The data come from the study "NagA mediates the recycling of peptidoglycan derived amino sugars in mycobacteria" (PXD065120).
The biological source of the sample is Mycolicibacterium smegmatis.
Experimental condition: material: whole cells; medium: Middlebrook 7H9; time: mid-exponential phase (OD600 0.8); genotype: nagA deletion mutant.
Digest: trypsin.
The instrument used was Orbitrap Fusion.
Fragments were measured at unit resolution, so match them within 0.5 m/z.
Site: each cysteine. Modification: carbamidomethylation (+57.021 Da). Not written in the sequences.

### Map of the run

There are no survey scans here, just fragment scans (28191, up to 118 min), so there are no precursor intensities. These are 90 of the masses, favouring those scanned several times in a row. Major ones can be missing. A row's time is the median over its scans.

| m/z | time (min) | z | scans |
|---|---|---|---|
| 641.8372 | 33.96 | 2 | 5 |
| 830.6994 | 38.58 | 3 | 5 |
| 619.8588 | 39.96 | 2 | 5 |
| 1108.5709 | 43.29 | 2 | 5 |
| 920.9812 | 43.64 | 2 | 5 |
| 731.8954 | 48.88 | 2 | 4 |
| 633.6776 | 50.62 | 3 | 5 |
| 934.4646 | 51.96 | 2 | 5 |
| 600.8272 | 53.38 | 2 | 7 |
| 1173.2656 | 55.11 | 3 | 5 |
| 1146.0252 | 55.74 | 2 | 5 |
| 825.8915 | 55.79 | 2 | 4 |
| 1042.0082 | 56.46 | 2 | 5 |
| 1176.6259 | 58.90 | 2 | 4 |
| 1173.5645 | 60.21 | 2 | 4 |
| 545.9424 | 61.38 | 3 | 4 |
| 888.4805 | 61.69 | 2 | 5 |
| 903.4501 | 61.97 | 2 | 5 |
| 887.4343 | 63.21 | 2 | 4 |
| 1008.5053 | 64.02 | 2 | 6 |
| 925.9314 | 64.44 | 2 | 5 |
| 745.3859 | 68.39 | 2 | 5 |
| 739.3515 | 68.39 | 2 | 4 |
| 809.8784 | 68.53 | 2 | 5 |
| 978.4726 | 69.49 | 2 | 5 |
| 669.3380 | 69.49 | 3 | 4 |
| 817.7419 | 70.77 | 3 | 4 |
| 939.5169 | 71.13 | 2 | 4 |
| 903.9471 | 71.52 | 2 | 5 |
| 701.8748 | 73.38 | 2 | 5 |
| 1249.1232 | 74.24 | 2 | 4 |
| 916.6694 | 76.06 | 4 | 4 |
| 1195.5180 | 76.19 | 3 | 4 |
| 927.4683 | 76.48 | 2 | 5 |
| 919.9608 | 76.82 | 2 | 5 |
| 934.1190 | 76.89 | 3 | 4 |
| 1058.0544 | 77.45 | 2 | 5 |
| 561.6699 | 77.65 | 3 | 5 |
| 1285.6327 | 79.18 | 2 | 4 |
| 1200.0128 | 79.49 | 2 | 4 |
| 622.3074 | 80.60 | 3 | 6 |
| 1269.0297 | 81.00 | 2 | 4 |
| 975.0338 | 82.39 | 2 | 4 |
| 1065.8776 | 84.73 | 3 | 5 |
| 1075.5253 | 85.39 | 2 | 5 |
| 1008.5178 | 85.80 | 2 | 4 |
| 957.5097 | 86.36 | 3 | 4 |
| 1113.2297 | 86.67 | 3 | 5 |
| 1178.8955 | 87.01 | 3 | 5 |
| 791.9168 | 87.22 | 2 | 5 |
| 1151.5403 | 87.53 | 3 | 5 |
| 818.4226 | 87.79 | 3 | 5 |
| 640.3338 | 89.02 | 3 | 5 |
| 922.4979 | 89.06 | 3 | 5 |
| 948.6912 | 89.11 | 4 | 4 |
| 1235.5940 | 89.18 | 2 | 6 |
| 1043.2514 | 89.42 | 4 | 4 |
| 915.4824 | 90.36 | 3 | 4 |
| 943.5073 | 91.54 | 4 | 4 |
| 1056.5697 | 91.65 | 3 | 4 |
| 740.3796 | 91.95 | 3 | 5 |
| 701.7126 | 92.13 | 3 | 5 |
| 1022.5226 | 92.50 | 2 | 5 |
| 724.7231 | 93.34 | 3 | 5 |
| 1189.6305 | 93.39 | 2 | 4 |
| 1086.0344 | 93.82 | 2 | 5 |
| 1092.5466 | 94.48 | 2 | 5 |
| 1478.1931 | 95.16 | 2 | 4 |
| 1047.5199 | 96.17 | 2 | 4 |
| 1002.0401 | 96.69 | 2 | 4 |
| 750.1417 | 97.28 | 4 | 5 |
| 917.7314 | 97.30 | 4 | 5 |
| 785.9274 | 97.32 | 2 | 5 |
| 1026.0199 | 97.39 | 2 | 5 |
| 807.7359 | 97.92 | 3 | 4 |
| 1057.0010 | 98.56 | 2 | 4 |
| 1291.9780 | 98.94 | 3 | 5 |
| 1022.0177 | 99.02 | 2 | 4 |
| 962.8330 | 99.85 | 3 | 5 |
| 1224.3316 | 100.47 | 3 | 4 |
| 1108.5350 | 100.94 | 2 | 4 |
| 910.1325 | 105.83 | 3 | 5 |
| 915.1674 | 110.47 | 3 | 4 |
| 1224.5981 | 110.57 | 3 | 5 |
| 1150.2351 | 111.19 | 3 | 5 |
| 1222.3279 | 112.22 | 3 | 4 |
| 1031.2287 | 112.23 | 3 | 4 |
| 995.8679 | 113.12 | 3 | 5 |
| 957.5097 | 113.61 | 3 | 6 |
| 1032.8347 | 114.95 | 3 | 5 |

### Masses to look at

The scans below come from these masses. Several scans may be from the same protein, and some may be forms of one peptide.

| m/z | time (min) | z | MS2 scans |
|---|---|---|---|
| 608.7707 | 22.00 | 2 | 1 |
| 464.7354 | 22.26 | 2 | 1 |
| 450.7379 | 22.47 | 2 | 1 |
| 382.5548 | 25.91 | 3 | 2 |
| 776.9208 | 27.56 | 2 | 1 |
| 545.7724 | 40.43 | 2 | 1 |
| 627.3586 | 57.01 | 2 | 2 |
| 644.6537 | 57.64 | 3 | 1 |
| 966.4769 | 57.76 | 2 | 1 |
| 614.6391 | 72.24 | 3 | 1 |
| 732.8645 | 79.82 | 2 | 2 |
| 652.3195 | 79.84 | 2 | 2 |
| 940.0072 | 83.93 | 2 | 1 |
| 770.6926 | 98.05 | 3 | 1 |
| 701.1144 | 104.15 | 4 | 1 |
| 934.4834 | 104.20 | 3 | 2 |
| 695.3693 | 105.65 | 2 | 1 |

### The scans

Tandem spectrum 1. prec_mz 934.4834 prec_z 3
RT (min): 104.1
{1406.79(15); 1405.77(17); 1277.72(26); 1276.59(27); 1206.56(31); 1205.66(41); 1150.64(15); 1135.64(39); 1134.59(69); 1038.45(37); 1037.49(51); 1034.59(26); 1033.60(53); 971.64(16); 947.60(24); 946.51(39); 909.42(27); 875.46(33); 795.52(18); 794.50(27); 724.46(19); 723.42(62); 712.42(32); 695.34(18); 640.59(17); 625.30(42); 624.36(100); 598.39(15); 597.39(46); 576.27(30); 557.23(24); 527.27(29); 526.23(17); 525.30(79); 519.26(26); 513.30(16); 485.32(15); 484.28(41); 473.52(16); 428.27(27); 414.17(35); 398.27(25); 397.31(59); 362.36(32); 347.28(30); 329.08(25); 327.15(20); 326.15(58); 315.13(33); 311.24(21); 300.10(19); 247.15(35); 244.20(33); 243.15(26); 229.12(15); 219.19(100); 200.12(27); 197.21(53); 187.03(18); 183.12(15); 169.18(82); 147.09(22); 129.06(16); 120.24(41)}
Suggested sequence: FVPVEAQVVADQIEAATSAYDLHTVK
Estimated probability: 99%
Alternatives: none
Peak labels: 120.24: immonium F; 129.06: y(1)-H2O; 147.09: y(1); 219.19: a(2); 229.12: b(2)-H2O or y(2)-NH3; 247.15: b(2); 326.15: b(3)-H2O; 347.28: y(3); 484.28: y(4); 485.32: y(4) iso1; 597.39: y(5); 598.39: y(5) iso1; 695.34: y(6)-NH3; 712.42: y(6); 875.46: y(7); 946.51: y(8); 947.60: y(8) iso1; 1033.60: y(9); 1034.59: y(9) iso1; 1134.59: y(10); 1135.64: y(10) iso1; 1150.64: b(22)-H2O++; 1205.66: y(11); 1206.56: y(11) iso1; 1276.59: y(12); 1277.72: y(12) iso1; 1405.77: y(13); 1406.79: y(13) iso1

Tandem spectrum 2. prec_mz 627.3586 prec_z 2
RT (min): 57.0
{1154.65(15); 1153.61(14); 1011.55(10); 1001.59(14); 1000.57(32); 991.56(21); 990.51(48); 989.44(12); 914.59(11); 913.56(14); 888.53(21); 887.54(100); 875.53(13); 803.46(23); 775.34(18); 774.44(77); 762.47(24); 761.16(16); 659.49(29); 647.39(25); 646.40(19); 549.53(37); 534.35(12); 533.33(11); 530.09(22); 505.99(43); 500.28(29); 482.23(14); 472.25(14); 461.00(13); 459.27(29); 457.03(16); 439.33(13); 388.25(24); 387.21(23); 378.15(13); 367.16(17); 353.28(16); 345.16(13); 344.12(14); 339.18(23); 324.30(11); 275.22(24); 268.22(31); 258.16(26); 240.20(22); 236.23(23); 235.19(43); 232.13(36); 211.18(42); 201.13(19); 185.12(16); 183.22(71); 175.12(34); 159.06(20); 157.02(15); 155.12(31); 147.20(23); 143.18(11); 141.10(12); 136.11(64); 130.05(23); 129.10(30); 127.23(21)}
Suggested sequence: VGPLIDEAALQK
Estimated probability: 99%
Alternatives: none
Peak labels: 129.10: a(2); 147.20: y(1); 157.02: b(2); 258.16: y(2)-NH3; 275.22: y(2); 339.18: a(4); 367.16: b(4); 388.25: y(3); 459.27: y(4); 549.53: y(10)++; 659.49: y(6); 774.44: y(7); 775.34: y(7) iso1; 887.54: y(8); 888.53: y(8) iso1; 1000.57: y(9); 1001.59: y(9) iso1; 1154.65: y(11)

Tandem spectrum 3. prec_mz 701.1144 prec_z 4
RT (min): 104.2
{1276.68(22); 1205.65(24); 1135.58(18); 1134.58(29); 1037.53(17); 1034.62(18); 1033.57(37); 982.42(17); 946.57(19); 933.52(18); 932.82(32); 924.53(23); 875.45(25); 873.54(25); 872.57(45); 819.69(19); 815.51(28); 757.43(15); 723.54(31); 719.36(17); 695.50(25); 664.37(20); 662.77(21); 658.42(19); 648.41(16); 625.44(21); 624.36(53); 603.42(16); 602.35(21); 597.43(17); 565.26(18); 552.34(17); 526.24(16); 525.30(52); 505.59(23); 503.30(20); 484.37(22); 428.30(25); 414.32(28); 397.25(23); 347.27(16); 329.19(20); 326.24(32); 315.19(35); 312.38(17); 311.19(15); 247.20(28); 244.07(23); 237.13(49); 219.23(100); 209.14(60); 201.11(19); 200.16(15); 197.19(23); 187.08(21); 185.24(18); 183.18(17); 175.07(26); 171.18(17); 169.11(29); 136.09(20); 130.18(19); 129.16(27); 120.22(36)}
The same neutral mass as scan 1, at another charge and at about the same time. Recurring here: that scan's y(4), y(5), y(7), y(8), y(9), y(10), y(11) and y(12).
Suggested sequence: FVPVEAQVVADQIEAATSAYDLHTVK
Estimated probability: 90%
Alternatives: none
Peak labels: 120.22: immonium F; 129.16: y(1)-H2O; 136.09: immonium Y; 219.23: a(2); 247.20: b(2); 326.24: b(3)-H2O; 347.27: y(3); 484.37: y(4); 597.43: y(5); 872.57: y(16)-H2O++; 875.45: y(7); 946.57: y(8); 1033.57: y(9); 1034.62: y(9) iso1; 1134.58: y(10); 1135.58: y(10) iso1; 1205.65: y(11); 1276.68: y(12)

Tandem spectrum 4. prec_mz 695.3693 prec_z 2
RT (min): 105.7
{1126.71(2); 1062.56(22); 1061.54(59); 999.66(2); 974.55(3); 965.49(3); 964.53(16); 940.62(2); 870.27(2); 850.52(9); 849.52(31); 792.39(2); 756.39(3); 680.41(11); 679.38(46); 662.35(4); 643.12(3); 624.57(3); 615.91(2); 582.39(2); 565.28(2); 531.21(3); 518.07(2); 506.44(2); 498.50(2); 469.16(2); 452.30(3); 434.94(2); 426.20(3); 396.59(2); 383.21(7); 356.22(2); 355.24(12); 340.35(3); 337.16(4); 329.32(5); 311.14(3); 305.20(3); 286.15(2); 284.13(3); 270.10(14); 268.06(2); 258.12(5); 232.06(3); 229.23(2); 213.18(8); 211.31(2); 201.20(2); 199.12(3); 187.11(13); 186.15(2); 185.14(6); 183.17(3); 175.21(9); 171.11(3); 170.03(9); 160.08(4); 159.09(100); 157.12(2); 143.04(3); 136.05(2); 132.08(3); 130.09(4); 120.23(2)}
Suggested sequence: AAWPDGLPLFFR
Estimated probability: 99%
Alternatives: none
Peak labels: 120.23: immonium F; 143.04: b(2); 157.12: y(1)-H2O; 159.09: immonium W; 175.21: y(1); 305.20: y(2)-NH3; 311.14: b(3)-H2O; 329.32: b(3); 426.20: b(4); 452.30: y(3)-NH3; 565.28: y(4)-NH3; 582.39: y(4); 662.35: y(5)-NH3; 679.38: y(5); 680.41: y(5) iso1; 792.39: y(6); 849.52: y(7); 850.52: y(7) iso1; 964.53: y(8); 965.49: y(8) iso1; 1061.54: y(9); 1062.56: y(9) iso1

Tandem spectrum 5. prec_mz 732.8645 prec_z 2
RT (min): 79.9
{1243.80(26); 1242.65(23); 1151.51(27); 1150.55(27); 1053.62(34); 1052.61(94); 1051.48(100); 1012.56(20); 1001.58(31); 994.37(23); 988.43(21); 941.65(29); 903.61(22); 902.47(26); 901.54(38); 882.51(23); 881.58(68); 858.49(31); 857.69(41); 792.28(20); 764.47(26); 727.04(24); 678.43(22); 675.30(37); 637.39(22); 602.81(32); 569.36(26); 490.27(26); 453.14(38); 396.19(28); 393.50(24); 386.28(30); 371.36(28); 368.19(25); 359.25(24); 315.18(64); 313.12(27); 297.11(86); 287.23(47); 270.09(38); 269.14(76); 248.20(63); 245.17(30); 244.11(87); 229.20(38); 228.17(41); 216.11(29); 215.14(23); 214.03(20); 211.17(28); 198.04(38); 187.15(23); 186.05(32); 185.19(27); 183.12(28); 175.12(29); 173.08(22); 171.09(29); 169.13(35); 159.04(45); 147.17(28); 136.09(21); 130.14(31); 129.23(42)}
Suggested sequence: EGGAVGIDEFLETK
Estimated probability: 99%
Alternatives: none
Peak labels: 147.17: y(1); 159.04: a(2); 169.13: b(2)-H2O; 187.15: b(2); 216.11: a(3); 244.11: b(3); 248.20: y(2); 297.11: b(4)-H2O; 315.18: b(4); 359.25: y(3)-H2O; 386.28: a(5); 396.19: b(5)-H2O; 453.14: b(6)-H2O; 490.27: y(4); 637.39: y(5); 881.58: y(7); 882.51: y(7) iso1; 1051.48: y(9); 1150.55: y(10)

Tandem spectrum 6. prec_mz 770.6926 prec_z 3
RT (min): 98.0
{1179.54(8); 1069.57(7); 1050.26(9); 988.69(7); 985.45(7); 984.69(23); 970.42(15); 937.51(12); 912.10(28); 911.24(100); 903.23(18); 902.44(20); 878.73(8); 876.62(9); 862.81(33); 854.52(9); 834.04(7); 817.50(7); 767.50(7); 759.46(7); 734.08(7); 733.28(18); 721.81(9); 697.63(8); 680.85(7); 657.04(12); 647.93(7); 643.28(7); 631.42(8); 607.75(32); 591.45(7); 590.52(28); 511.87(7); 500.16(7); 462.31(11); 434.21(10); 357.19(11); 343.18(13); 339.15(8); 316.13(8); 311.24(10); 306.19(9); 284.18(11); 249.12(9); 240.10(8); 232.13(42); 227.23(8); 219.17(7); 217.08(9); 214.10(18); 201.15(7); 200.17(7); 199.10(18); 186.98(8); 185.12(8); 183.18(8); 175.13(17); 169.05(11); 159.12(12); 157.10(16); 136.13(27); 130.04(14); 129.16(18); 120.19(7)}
Suggested sequence: GGVEFPGSDAVDVLFDRDSDGR
Estimated probability: 99%
Alternatives: none
Peak labels: 120.19: immonium F; 157.10: y(1)-H2O; 175.13: y(1); 214.10: b(3); 232.13: y(2); 343.18: b(4); 434.21: y(4); 462.31: a(5); 590.52: y(10)++; 607.75: y(17)+++; 647.93: y(11)++; 697.63: y(12)++; 834.04: y(15)++; 862.81: y(16)++; 911.24: y(17)++; 984.69: y(18)++; 1179.54: y(10)

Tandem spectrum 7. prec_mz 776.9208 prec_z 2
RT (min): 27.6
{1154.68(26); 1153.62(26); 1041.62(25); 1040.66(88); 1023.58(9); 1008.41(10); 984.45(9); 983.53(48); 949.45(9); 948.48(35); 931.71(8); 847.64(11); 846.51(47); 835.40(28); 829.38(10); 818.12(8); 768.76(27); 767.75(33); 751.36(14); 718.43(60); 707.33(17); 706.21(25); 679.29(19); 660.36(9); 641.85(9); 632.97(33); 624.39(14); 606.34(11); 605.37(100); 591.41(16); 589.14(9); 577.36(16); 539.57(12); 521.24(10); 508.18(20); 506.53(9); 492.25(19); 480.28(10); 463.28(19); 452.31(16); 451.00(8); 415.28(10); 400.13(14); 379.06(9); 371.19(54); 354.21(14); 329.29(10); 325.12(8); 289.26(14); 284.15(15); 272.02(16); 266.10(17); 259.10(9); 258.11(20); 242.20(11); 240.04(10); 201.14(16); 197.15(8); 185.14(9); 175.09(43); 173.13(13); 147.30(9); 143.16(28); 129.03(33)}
Suggested sequence: AAEQLGHQLPHPVR
Estimated probability: 99%
Alternatives: none
Peak labels: 143.16: b(2); 175.09: y(1); 272.02: b(3); 354.21: y(3)-NH3 or b(7)++; 371.19: y(3); 400.13: b(4); 492.25: y(8)++; 508.18: y(4); 577.36: y(10)++; 605.37: y(5); 606.34: y(5) iso1; 718.43: y(6); 767.75: p-H2O++; 835.40: b(8); 846.51: y(7); 847.64: y(7) iso1; 948.48: b(9); 949.45: b(9) iso1; 983.53: y(8); 984.45: y(8) iso1; 1023.58: y(9)-NH3; 1040.66: y(9); 1041.62: y(9) iso1; 1153.62: y(10)

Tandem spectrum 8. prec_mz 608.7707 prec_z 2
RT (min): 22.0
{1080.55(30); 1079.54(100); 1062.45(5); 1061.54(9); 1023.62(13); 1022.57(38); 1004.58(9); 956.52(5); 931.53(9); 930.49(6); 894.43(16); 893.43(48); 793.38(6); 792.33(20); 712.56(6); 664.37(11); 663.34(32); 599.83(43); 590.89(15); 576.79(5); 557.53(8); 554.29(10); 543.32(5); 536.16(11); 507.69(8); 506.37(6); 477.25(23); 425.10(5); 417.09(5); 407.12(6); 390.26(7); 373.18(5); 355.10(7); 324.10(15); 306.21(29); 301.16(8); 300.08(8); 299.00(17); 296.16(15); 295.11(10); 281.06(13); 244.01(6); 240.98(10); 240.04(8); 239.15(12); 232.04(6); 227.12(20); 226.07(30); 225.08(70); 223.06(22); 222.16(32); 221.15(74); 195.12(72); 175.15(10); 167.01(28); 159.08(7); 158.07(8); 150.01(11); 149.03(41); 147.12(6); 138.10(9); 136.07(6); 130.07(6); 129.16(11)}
Suggested sequence: HGETEWSASGR
Estimated probability: 99%
Alternatives: none
Peak labels: 158.07: y(1)-NH3; 167.01: a(2); 175.15: y(1); 195.12: b(2); 232.04: y(2); 239.15: y(5)++; 296.16: a(3); 306.21: b(3)-H2O; 324.10: b(3); 373.18: y(4)-NH3; 390.26: y(4); 407.12: b(4)-H2O; 425.10: b(4); 477.25: y(5); 536.16: b(5)-H2O; 554.29: b(5); 599.83: p-H2O++; 663.34: y(6); 664.37: y(6) iso1; 792.33: y(7); 793.38: y(7) iso1; 893.43: y(8); 894.43: y(8) iso1; 1022.57: y(9); 1023.62: y(9) iso1; 1061.54: y(10)-H2O; 1079.54: y(10); 1080.55: y(10) iso1

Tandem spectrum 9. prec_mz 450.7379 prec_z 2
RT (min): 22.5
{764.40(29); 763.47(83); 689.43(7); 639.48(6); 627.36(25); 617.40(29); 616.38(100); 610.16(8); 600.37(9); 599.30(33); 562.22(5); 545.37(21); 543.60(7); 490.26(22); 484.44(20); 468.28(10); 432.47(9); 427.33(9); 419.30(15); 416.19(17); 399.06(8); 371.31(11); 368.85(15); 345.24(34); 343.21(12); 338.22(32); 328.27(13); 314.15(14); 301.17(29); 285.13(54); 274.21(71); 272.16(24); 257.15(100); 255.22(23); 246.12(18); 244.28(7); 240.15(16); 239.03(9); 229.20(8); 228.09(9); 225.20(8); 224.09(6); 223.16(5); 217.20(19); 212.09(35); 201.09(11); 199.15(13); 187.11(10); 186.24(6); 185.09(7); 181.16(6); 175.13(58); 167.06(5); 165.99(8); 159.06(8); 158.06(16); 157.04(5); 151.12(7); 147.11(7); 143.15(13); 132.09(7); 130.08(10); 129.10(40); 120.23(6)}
Suggested sequence: HFAAEAVR
Estimated probability: 99%
Alternatives: none
Peak labels: 120.23: immonium F; 157.04: y(1)-H2O; 175.13: y(1); 257.15: a(2); 274.21: y(2); 285.13: b(2); 328.27: a(3) or y(3)-NH3; 338.22: b(3)-H2O; 345.24: y(3); 427.33: b(4); 545.37: y(5); 599.30: y(6)-NH3 or a(6); 616.38: y(6); 617.40: y(6) iso1; 627.36: b(6); 763.47: y(7); 764.40: y(7) iso1

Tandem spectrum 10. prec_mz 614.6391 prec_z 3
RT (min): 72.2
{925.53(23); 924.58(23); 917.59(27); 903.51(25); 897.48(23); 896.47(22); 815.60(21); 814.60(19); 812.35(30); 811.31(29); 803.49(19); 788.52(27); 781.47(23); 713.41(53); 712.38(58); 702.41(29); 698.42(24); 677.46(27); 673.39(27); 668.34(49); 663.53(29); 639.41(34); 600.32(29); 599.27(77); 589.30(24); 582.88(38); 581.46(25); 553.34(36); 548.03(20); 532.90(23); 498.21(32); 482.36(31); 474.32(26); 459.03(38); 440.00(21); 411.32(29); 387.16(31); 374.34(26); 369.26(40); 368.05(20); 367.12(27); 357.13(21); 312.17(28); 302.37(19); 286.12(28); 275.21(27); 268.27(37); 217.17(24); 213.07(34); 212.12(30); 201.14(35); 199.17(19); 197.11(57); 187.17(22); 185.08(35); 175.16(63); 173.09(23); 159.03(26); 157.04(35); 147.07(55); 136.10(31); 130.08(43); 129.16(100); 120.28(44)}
Suggested sequence: SPTVIFDDADLDAAVHR
Estimated probability: 99%
Alternatives: none
Peak labels: 120.28: immonium F; 157.04: a(2) or y(1)-H2O; 175.16: y(1); 185.08: b(2); 286.12: b(3); 312.17: y(2); 367.12: b(4)-H2O; 411.32: y(3); 482.36: y(4); 498.21: b(5); 532.90: y(10)-H2O++; 553.34: y(5); 599.27: y(11)++; 668.34: y(6); 781.47: y(7); 896.47: y(8)

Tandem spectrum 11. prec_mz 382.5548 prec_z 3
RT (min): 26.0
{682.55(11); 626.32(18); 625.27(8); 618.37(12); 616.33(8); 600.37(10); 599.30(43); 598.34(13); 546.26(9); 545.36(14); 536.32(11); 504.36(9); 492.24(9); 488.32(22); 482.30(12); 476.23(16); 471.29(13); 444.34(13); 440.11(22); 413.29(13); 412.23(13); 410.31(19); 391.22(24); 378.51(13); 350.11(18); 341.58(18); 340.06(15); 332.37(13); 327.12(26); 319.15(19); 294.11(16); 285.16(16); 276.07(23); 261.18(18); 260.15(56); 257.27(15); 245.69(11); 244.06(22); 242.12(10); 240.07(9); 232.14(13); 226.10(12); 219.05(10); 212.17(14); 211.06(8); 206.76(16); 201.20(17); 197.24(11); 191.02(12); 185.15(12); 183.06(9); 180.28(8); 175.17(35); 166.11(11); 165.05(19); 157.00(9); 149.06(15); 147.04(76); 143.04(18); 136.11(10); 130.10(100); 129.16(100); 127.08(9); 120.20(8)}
Suggested sequence: AVIKRMGADGK
Estimated probability: 35%
Alternatives: none
Peak labels: 129.16: y(1)-H2O; 147.04: y(1); 206.76: b(4)++; 319.15: y(3); 412.23: b(4); 488.32: y(9)++

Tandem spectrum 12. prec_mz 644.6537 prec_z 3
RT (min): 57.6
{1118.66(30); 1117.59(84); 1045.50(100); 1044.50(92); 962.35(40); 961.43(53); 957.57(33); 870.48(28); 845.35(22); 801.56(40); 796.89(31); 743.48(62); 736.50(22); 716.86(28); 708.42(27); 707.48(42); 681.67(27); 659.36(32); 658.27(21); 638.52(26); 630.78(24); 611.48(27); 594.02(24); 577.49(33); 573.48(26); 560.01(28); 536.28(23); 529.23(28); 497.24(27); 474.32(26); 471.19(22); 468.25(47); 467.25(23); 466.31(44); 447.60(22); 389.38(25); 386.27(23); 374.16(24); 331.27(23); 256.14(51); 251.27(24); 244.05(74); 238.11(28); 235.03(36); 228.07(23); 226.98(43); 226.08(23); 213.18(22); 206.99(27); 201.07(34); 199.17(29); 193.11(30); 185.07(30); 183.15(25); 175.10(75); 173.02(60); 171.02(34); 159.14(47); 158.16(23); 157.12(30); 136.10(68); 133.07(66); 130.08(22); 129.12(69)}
Suggested sequence: ISM(ox)VPASIGVCGFEHGVR
Estimated probability: 99%
Alternatives: none
Peak labels: 157.12: y(1)-H2O; 175.10: y(1); 183.15: b(2)-H2O; 201.07: b(2); 256.14: y(2)-H2O; 331.27: y(3); 468.25: y(4); 529.23: y(15)+++; 659.36: y(12)++; 743.48: y(14)++; 801.56: b(15)++; 870.48: b(17)-H2O++; 961.43: y(8); 962.35: y(8) iso1; 1117.59: y(10); 1118.66: y(10) iso1

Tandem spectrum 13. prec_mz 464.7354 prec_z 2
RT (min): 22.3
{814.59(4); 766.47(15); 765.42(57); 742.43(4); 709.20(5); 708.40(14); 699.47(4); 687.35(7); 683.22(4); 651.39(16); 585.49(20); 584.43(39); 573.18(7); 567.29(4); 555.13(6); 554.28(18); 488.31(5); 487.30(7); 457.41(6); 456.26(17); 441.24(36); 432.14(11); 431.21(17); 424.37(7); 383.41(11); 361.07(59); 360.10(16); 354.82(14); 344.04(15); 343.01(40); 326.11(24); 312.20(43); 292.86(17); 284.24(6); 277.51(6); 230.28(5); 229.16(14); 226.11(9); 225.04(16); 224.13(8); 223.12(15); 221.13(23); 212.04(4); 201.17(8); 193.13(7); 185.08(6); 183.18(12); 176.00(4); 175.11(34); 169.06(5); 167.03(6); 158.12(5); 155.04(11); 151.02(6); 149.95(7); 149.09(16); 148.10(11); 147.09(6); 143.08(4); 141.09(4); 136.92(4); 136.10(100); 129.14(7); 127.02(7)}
Suggested sequence: YGGPLEHR
Estimated probability: 99%
Alternatives: none
Peak labels: 158.12: y(1)-NH3; 175.11: y(1); 193.13: a(2); 221.13: b(2); 312.20: y(2); 326.11: y(5)++; 354.82: y(6)++; 383.41: y(7)++; 441.24: y(3); 488.31: b(5); 554.28: y(4); 555.13: y(4) iso1; 651.39: y(5); 708.40: y(6); 765.42: y(7); 766.47: y(7) iso1

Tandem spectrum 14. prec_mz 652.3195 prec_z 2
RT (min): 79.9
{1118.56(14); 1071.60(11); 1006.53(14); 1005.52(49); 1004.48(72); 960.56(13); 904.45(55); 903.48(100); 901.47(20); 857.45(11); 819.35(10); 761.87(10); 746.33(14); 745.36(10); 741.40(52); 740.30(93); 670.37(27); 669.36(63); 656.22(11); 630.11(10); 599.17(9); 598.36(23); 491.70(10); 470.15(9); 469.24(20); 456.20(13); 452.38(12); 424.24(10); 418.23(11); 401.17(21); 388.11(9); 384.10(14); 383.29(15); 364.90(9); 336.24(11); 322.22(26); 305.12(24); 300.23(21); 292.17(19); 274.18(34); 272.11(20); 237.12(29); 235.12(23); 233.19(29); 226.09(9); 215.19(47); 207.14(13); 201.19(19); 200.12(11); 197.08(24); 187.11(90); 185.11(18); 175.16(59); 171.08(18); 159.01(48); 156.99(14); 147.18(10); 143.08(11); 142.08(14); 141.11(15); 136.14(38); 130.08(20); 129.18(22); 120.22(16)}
Suggested sequence: GEITYAAEFFR
Estimated probability: 85%
Alternatives: AEVTYAAEFFR, 10%
Peak labels, taking the likeliest candidate: 120.22: immonium F; 136.14: immonium Y; 159.01: a(2); 175.16: y(1); 187.11: b(2); 272.11: a(3); 300.23: b(3); 322.22: y(2); 383.29: b(4)-H2O; 401.17: b(4); 469.24: y(3); 598.36: y(4); 599.17: y(4) iso1; 669.36: y(5); 670.37: y(5) iso1; 740.30: y(6); 741.40: y(6) iso1; 903.48: y(7); 904.45: y(7) iso1; 1004.48: y(8); 1005.52: y(8) iso1

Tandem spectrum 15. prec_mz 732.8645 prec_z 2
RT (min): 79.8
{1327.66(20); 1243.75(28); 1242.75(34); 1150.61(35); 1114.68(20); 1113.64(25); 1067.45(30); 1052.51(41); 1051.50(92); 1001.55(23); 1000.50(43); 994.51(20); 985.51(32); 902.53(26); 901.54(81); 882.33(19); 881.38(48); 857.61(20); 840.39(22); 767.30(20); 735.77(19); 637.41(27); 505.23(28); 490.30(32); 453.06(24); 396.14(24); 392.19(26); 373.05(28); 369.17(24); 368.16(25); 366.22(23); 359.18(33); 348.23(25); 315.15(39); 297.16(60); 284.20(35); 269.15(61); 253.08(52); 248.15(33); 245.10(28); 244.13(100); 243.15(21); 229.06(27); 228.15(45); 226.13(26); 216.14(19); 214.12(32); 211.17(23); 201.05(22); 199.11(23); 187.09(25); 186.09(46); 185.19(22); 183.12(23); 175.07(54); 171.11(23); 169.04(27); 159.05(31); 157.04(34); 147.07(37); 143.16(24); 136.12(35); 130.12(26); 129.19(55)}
Same precursor as scan 5 and at about the same time. The peaks in common include scan 5's b(4), y(1), y(2), y(4), y(5), y(7), y(9) and y(10).
Suggested sequence: EGGAVGIDEFLETK
Estimated probability: 99%
Alternatives: none
Peak labels: 129.19: y(1)-H2O; 147.07: y(1); 159.05: a(2); 169.04: b(2)-H2O; 187.09: b(2); 216.14: a(3); 226.13: b(3)-H2O; 244.13: b(3); 248.15: y(2); 297.16: b(4)-H2O; 315.15: b(4); 396.14: b(5)-H2O; 453.06: b(6)-H2O; 490.30: y(4); 637.41: y(5); 881.38: y(7); 882.33: y(7) iso1; 994.51: y(8); 1051.50: y(9); 1052.51: y(9) iso1; 1150.61: y(10)

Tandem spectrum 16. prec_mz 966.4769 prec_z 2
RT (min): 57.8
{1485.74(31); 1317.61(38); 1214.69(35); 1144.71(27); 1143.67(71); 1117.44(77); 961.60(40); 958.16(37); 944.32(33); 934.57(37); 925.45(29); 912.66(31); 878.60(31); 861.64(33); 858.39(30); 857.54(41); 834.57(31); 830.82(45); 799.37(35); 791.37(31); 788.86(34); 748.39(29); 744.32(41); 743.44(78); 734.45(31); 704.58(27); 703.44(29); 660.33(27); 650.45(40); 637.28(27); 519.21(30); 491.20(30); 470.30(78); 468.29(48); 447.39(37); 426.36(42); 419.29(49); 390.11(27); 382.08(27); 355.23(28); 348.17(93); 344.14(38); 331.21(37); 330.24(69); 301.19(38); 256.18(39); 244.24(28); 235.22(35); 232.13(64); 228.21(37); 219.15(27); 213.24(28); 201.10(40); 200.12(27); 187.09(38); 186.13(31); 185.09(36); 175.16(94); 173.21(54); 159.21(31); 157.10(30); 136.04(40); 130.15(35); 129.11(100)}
Same neutral mass as scan 12, in a different charge state and at about the same time. The peaks in common include scan 12's b(2), y(1), y(3), y(4), y(10) and y(14)++.
Suggested sequence: ISM(ox)VPASIGVCGFEHGVR
Estimated probability: 99%
Alternatives: none
Peak labels: 157.10: y(1)-H2O; 173.21: a(2); 175.16: y(1); 201.10: b(2); 256.18: y(2)-H2O; 330.24: b(3)-H2O; 331.21: y(3); 348.17: b(3); 468.29: y(4); 743.44: y(14)++; 1117.44: y(10); 1317.61: y(12); 1485.74: y(14)

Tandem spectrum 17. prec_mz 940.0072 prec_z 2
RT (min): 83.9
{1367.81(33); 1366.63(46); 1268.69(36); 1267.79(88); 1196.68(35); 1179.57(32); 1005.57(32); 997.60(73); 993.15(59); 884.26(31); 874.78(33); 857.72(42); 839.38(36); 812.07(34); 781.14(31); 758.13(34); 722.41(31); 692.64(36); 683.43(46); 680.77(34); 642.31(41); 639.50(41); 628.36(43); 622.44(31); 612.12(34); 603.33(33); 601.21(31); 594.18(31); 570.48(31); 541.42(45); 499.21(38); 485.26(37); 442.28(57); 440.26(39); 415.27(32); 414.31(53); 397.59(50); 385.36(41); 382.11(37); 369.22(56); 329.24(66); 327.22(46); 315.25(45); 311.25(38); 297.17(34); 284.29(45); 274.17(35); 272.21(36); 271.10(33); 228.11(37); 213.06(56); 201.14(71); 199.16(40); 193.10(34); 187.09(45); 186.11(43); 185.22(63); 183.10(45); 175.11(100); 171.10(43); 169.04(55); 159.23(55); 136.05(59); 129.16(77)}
Suggested sequence: AALDAAVAAQPEFAALPPR
Estimated probability: 98%
Alternatives: none
Peak labels: 175.11: y(1); 272.21: y(2); 369.22: y(3); 442.28: b(5); 683.43: b(8); 997.60: y(9); 1196.68: y(11); 1267.79: y(12); 1268.69: y(12) iso1

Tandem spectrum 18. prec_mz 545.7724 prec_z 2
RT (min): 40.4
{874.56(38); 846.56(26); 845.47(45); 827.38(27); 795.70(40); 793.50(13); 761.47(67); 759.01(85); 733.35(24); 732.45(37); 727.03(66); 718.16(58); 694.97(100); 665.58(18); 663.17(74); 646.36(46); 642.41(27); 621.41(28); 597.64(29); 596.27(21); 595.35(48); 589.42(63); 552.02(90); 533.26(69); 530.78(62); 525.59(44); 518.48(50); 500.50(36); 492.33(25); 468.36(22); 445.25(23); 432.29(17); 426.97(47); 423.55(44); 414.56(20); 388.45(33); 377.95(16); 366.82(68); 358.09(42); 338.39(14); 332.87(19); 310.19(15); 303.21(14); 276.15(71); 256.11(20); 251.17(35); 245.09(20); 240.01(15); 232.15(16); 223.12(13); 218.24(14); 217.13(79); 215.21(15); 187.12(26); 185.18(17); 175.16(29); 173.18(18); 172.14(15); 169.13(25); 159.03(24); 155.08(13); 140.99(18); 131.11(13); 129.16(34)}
Suggested sequence: TDLDLTEAGR
Estimated probability: 99%
Alternatives: none
Peak labels: 175.16: y(1); 217.13: b(2); 232.15: y(2); 303.21: y(3); 432.29: y(4); 445.25: b(4); 533.26: y(5); 646.36: y(6); 761.47: y(7); 874.56: y(8)

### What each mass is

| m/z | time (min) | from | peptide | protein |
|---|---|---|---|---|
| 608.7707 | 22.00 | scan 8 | HGETEWSASGR | Phosphoglycerate mutase family protein (A0QTQ4) |
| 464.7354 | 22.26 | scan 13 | YGGPLEHR | NADH/flavin oxidoreductase (I7FN55) |
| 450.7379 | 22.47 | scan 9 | HFAAEAVR | [NADP+] succinate-semialdehyde dehydrogenase (A0QV89) |
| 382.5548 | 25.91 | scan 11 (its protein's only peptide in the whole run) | AVIKRMGADGK (only a guess) | Acyl-CoA dehydrogenase FadE29 (I7FLT0), if the peptide is right (rests on one peptide) |
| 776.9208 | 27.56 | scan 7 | AAEQLGHQLPHPVR | NADH/flavin oxidoreductase (I7FN55) |
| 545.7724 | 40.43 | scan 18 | TDLDLTEAGR | Phosphoglycerate mutase family protein (A0QTQ4) |
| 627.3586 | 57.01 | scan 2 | VGPLIDEAALQK | [NADP+] succinate-semialdehyde dehydrogenase (A0QV89) |
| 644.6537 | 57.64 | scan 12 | ISM(ox)VPASIGVCGFEHGVR | Phosphoglycerate mutase family protein (A0QTQ4) |
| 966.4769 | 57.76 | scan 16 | ISM(ox)VPASIGVCGFEHGVR | Phosphoglycerate mutase family protein (A0QTQ4) |
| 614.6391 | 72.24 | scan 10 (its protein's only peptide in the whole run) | SPTVIFDDADLDAAVHR | Aldehyde Dehydrogenase (I7GAI2) (rests on one peptide) |
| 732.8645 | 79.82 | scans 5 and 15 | EGGAVGIDEFLETK | [NADP+] succinate-semialdehyde dehydrogenase (A0QV89) |
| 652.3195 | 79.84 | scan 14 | GEITYAAEFFR | [NADP+] succinate-semialdehyde dehydrogenase (A0QV89) |
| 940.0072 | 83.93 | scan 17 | AALDAAVAAQPEFAALPPR | [NADP+] succinate-semialdehyde dehydrogenase (A0QV89) |
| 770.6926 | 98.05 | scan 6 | GGVEFPGSDAVDVLFDRDSDGR | pyridoxal kinase (A0QPP0) |
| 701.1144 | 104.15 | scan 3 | FVPVEAQVVADQIEAATSAYDLHTVK | pyridoxal kinase (A0QPP0) |
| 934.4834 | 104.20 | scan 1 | FVPVEAQVVADQIEAATSAYDLHTVK | pyridoxal kinase (A0QPP0) |
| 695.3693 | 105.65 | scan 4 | AAWPDGLPLFFR | NADH/flavin oxidoreductase (I7FN55) |

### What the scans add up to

- Scans 1, 3 and 6: 2 peptides of pyridoxal kinase (MSMEG_0464, A0QPP0). These scans cover residues 53-78 and 178-199 of its 268 residues.
- Scans 2, 5, 9, 14, 15 and 17: 5 peptides of [NADP+] succinate-semialdehyde dehydrogenase (MSMEG_2488, A0QV89). These scans cover residues 55-73, 110-128, 332-343 and 467-480 of its 486 residues.
- Scans 4, 7 and 13: 3 peptides of NADH/flavin oxidoreductase (MSMEI_6314, I7FN55). These scans cover residues 200-207, 220-231 and 344-357 of its 363 residues.
- Scans 8, 12, 16 and 18: 3 peptides of Phosphoglycerate mutase family protein (MSMEG_1926, A0QTQ4). These scans cover residues 13-23, 28-37 and 169-186 of its 203 residues.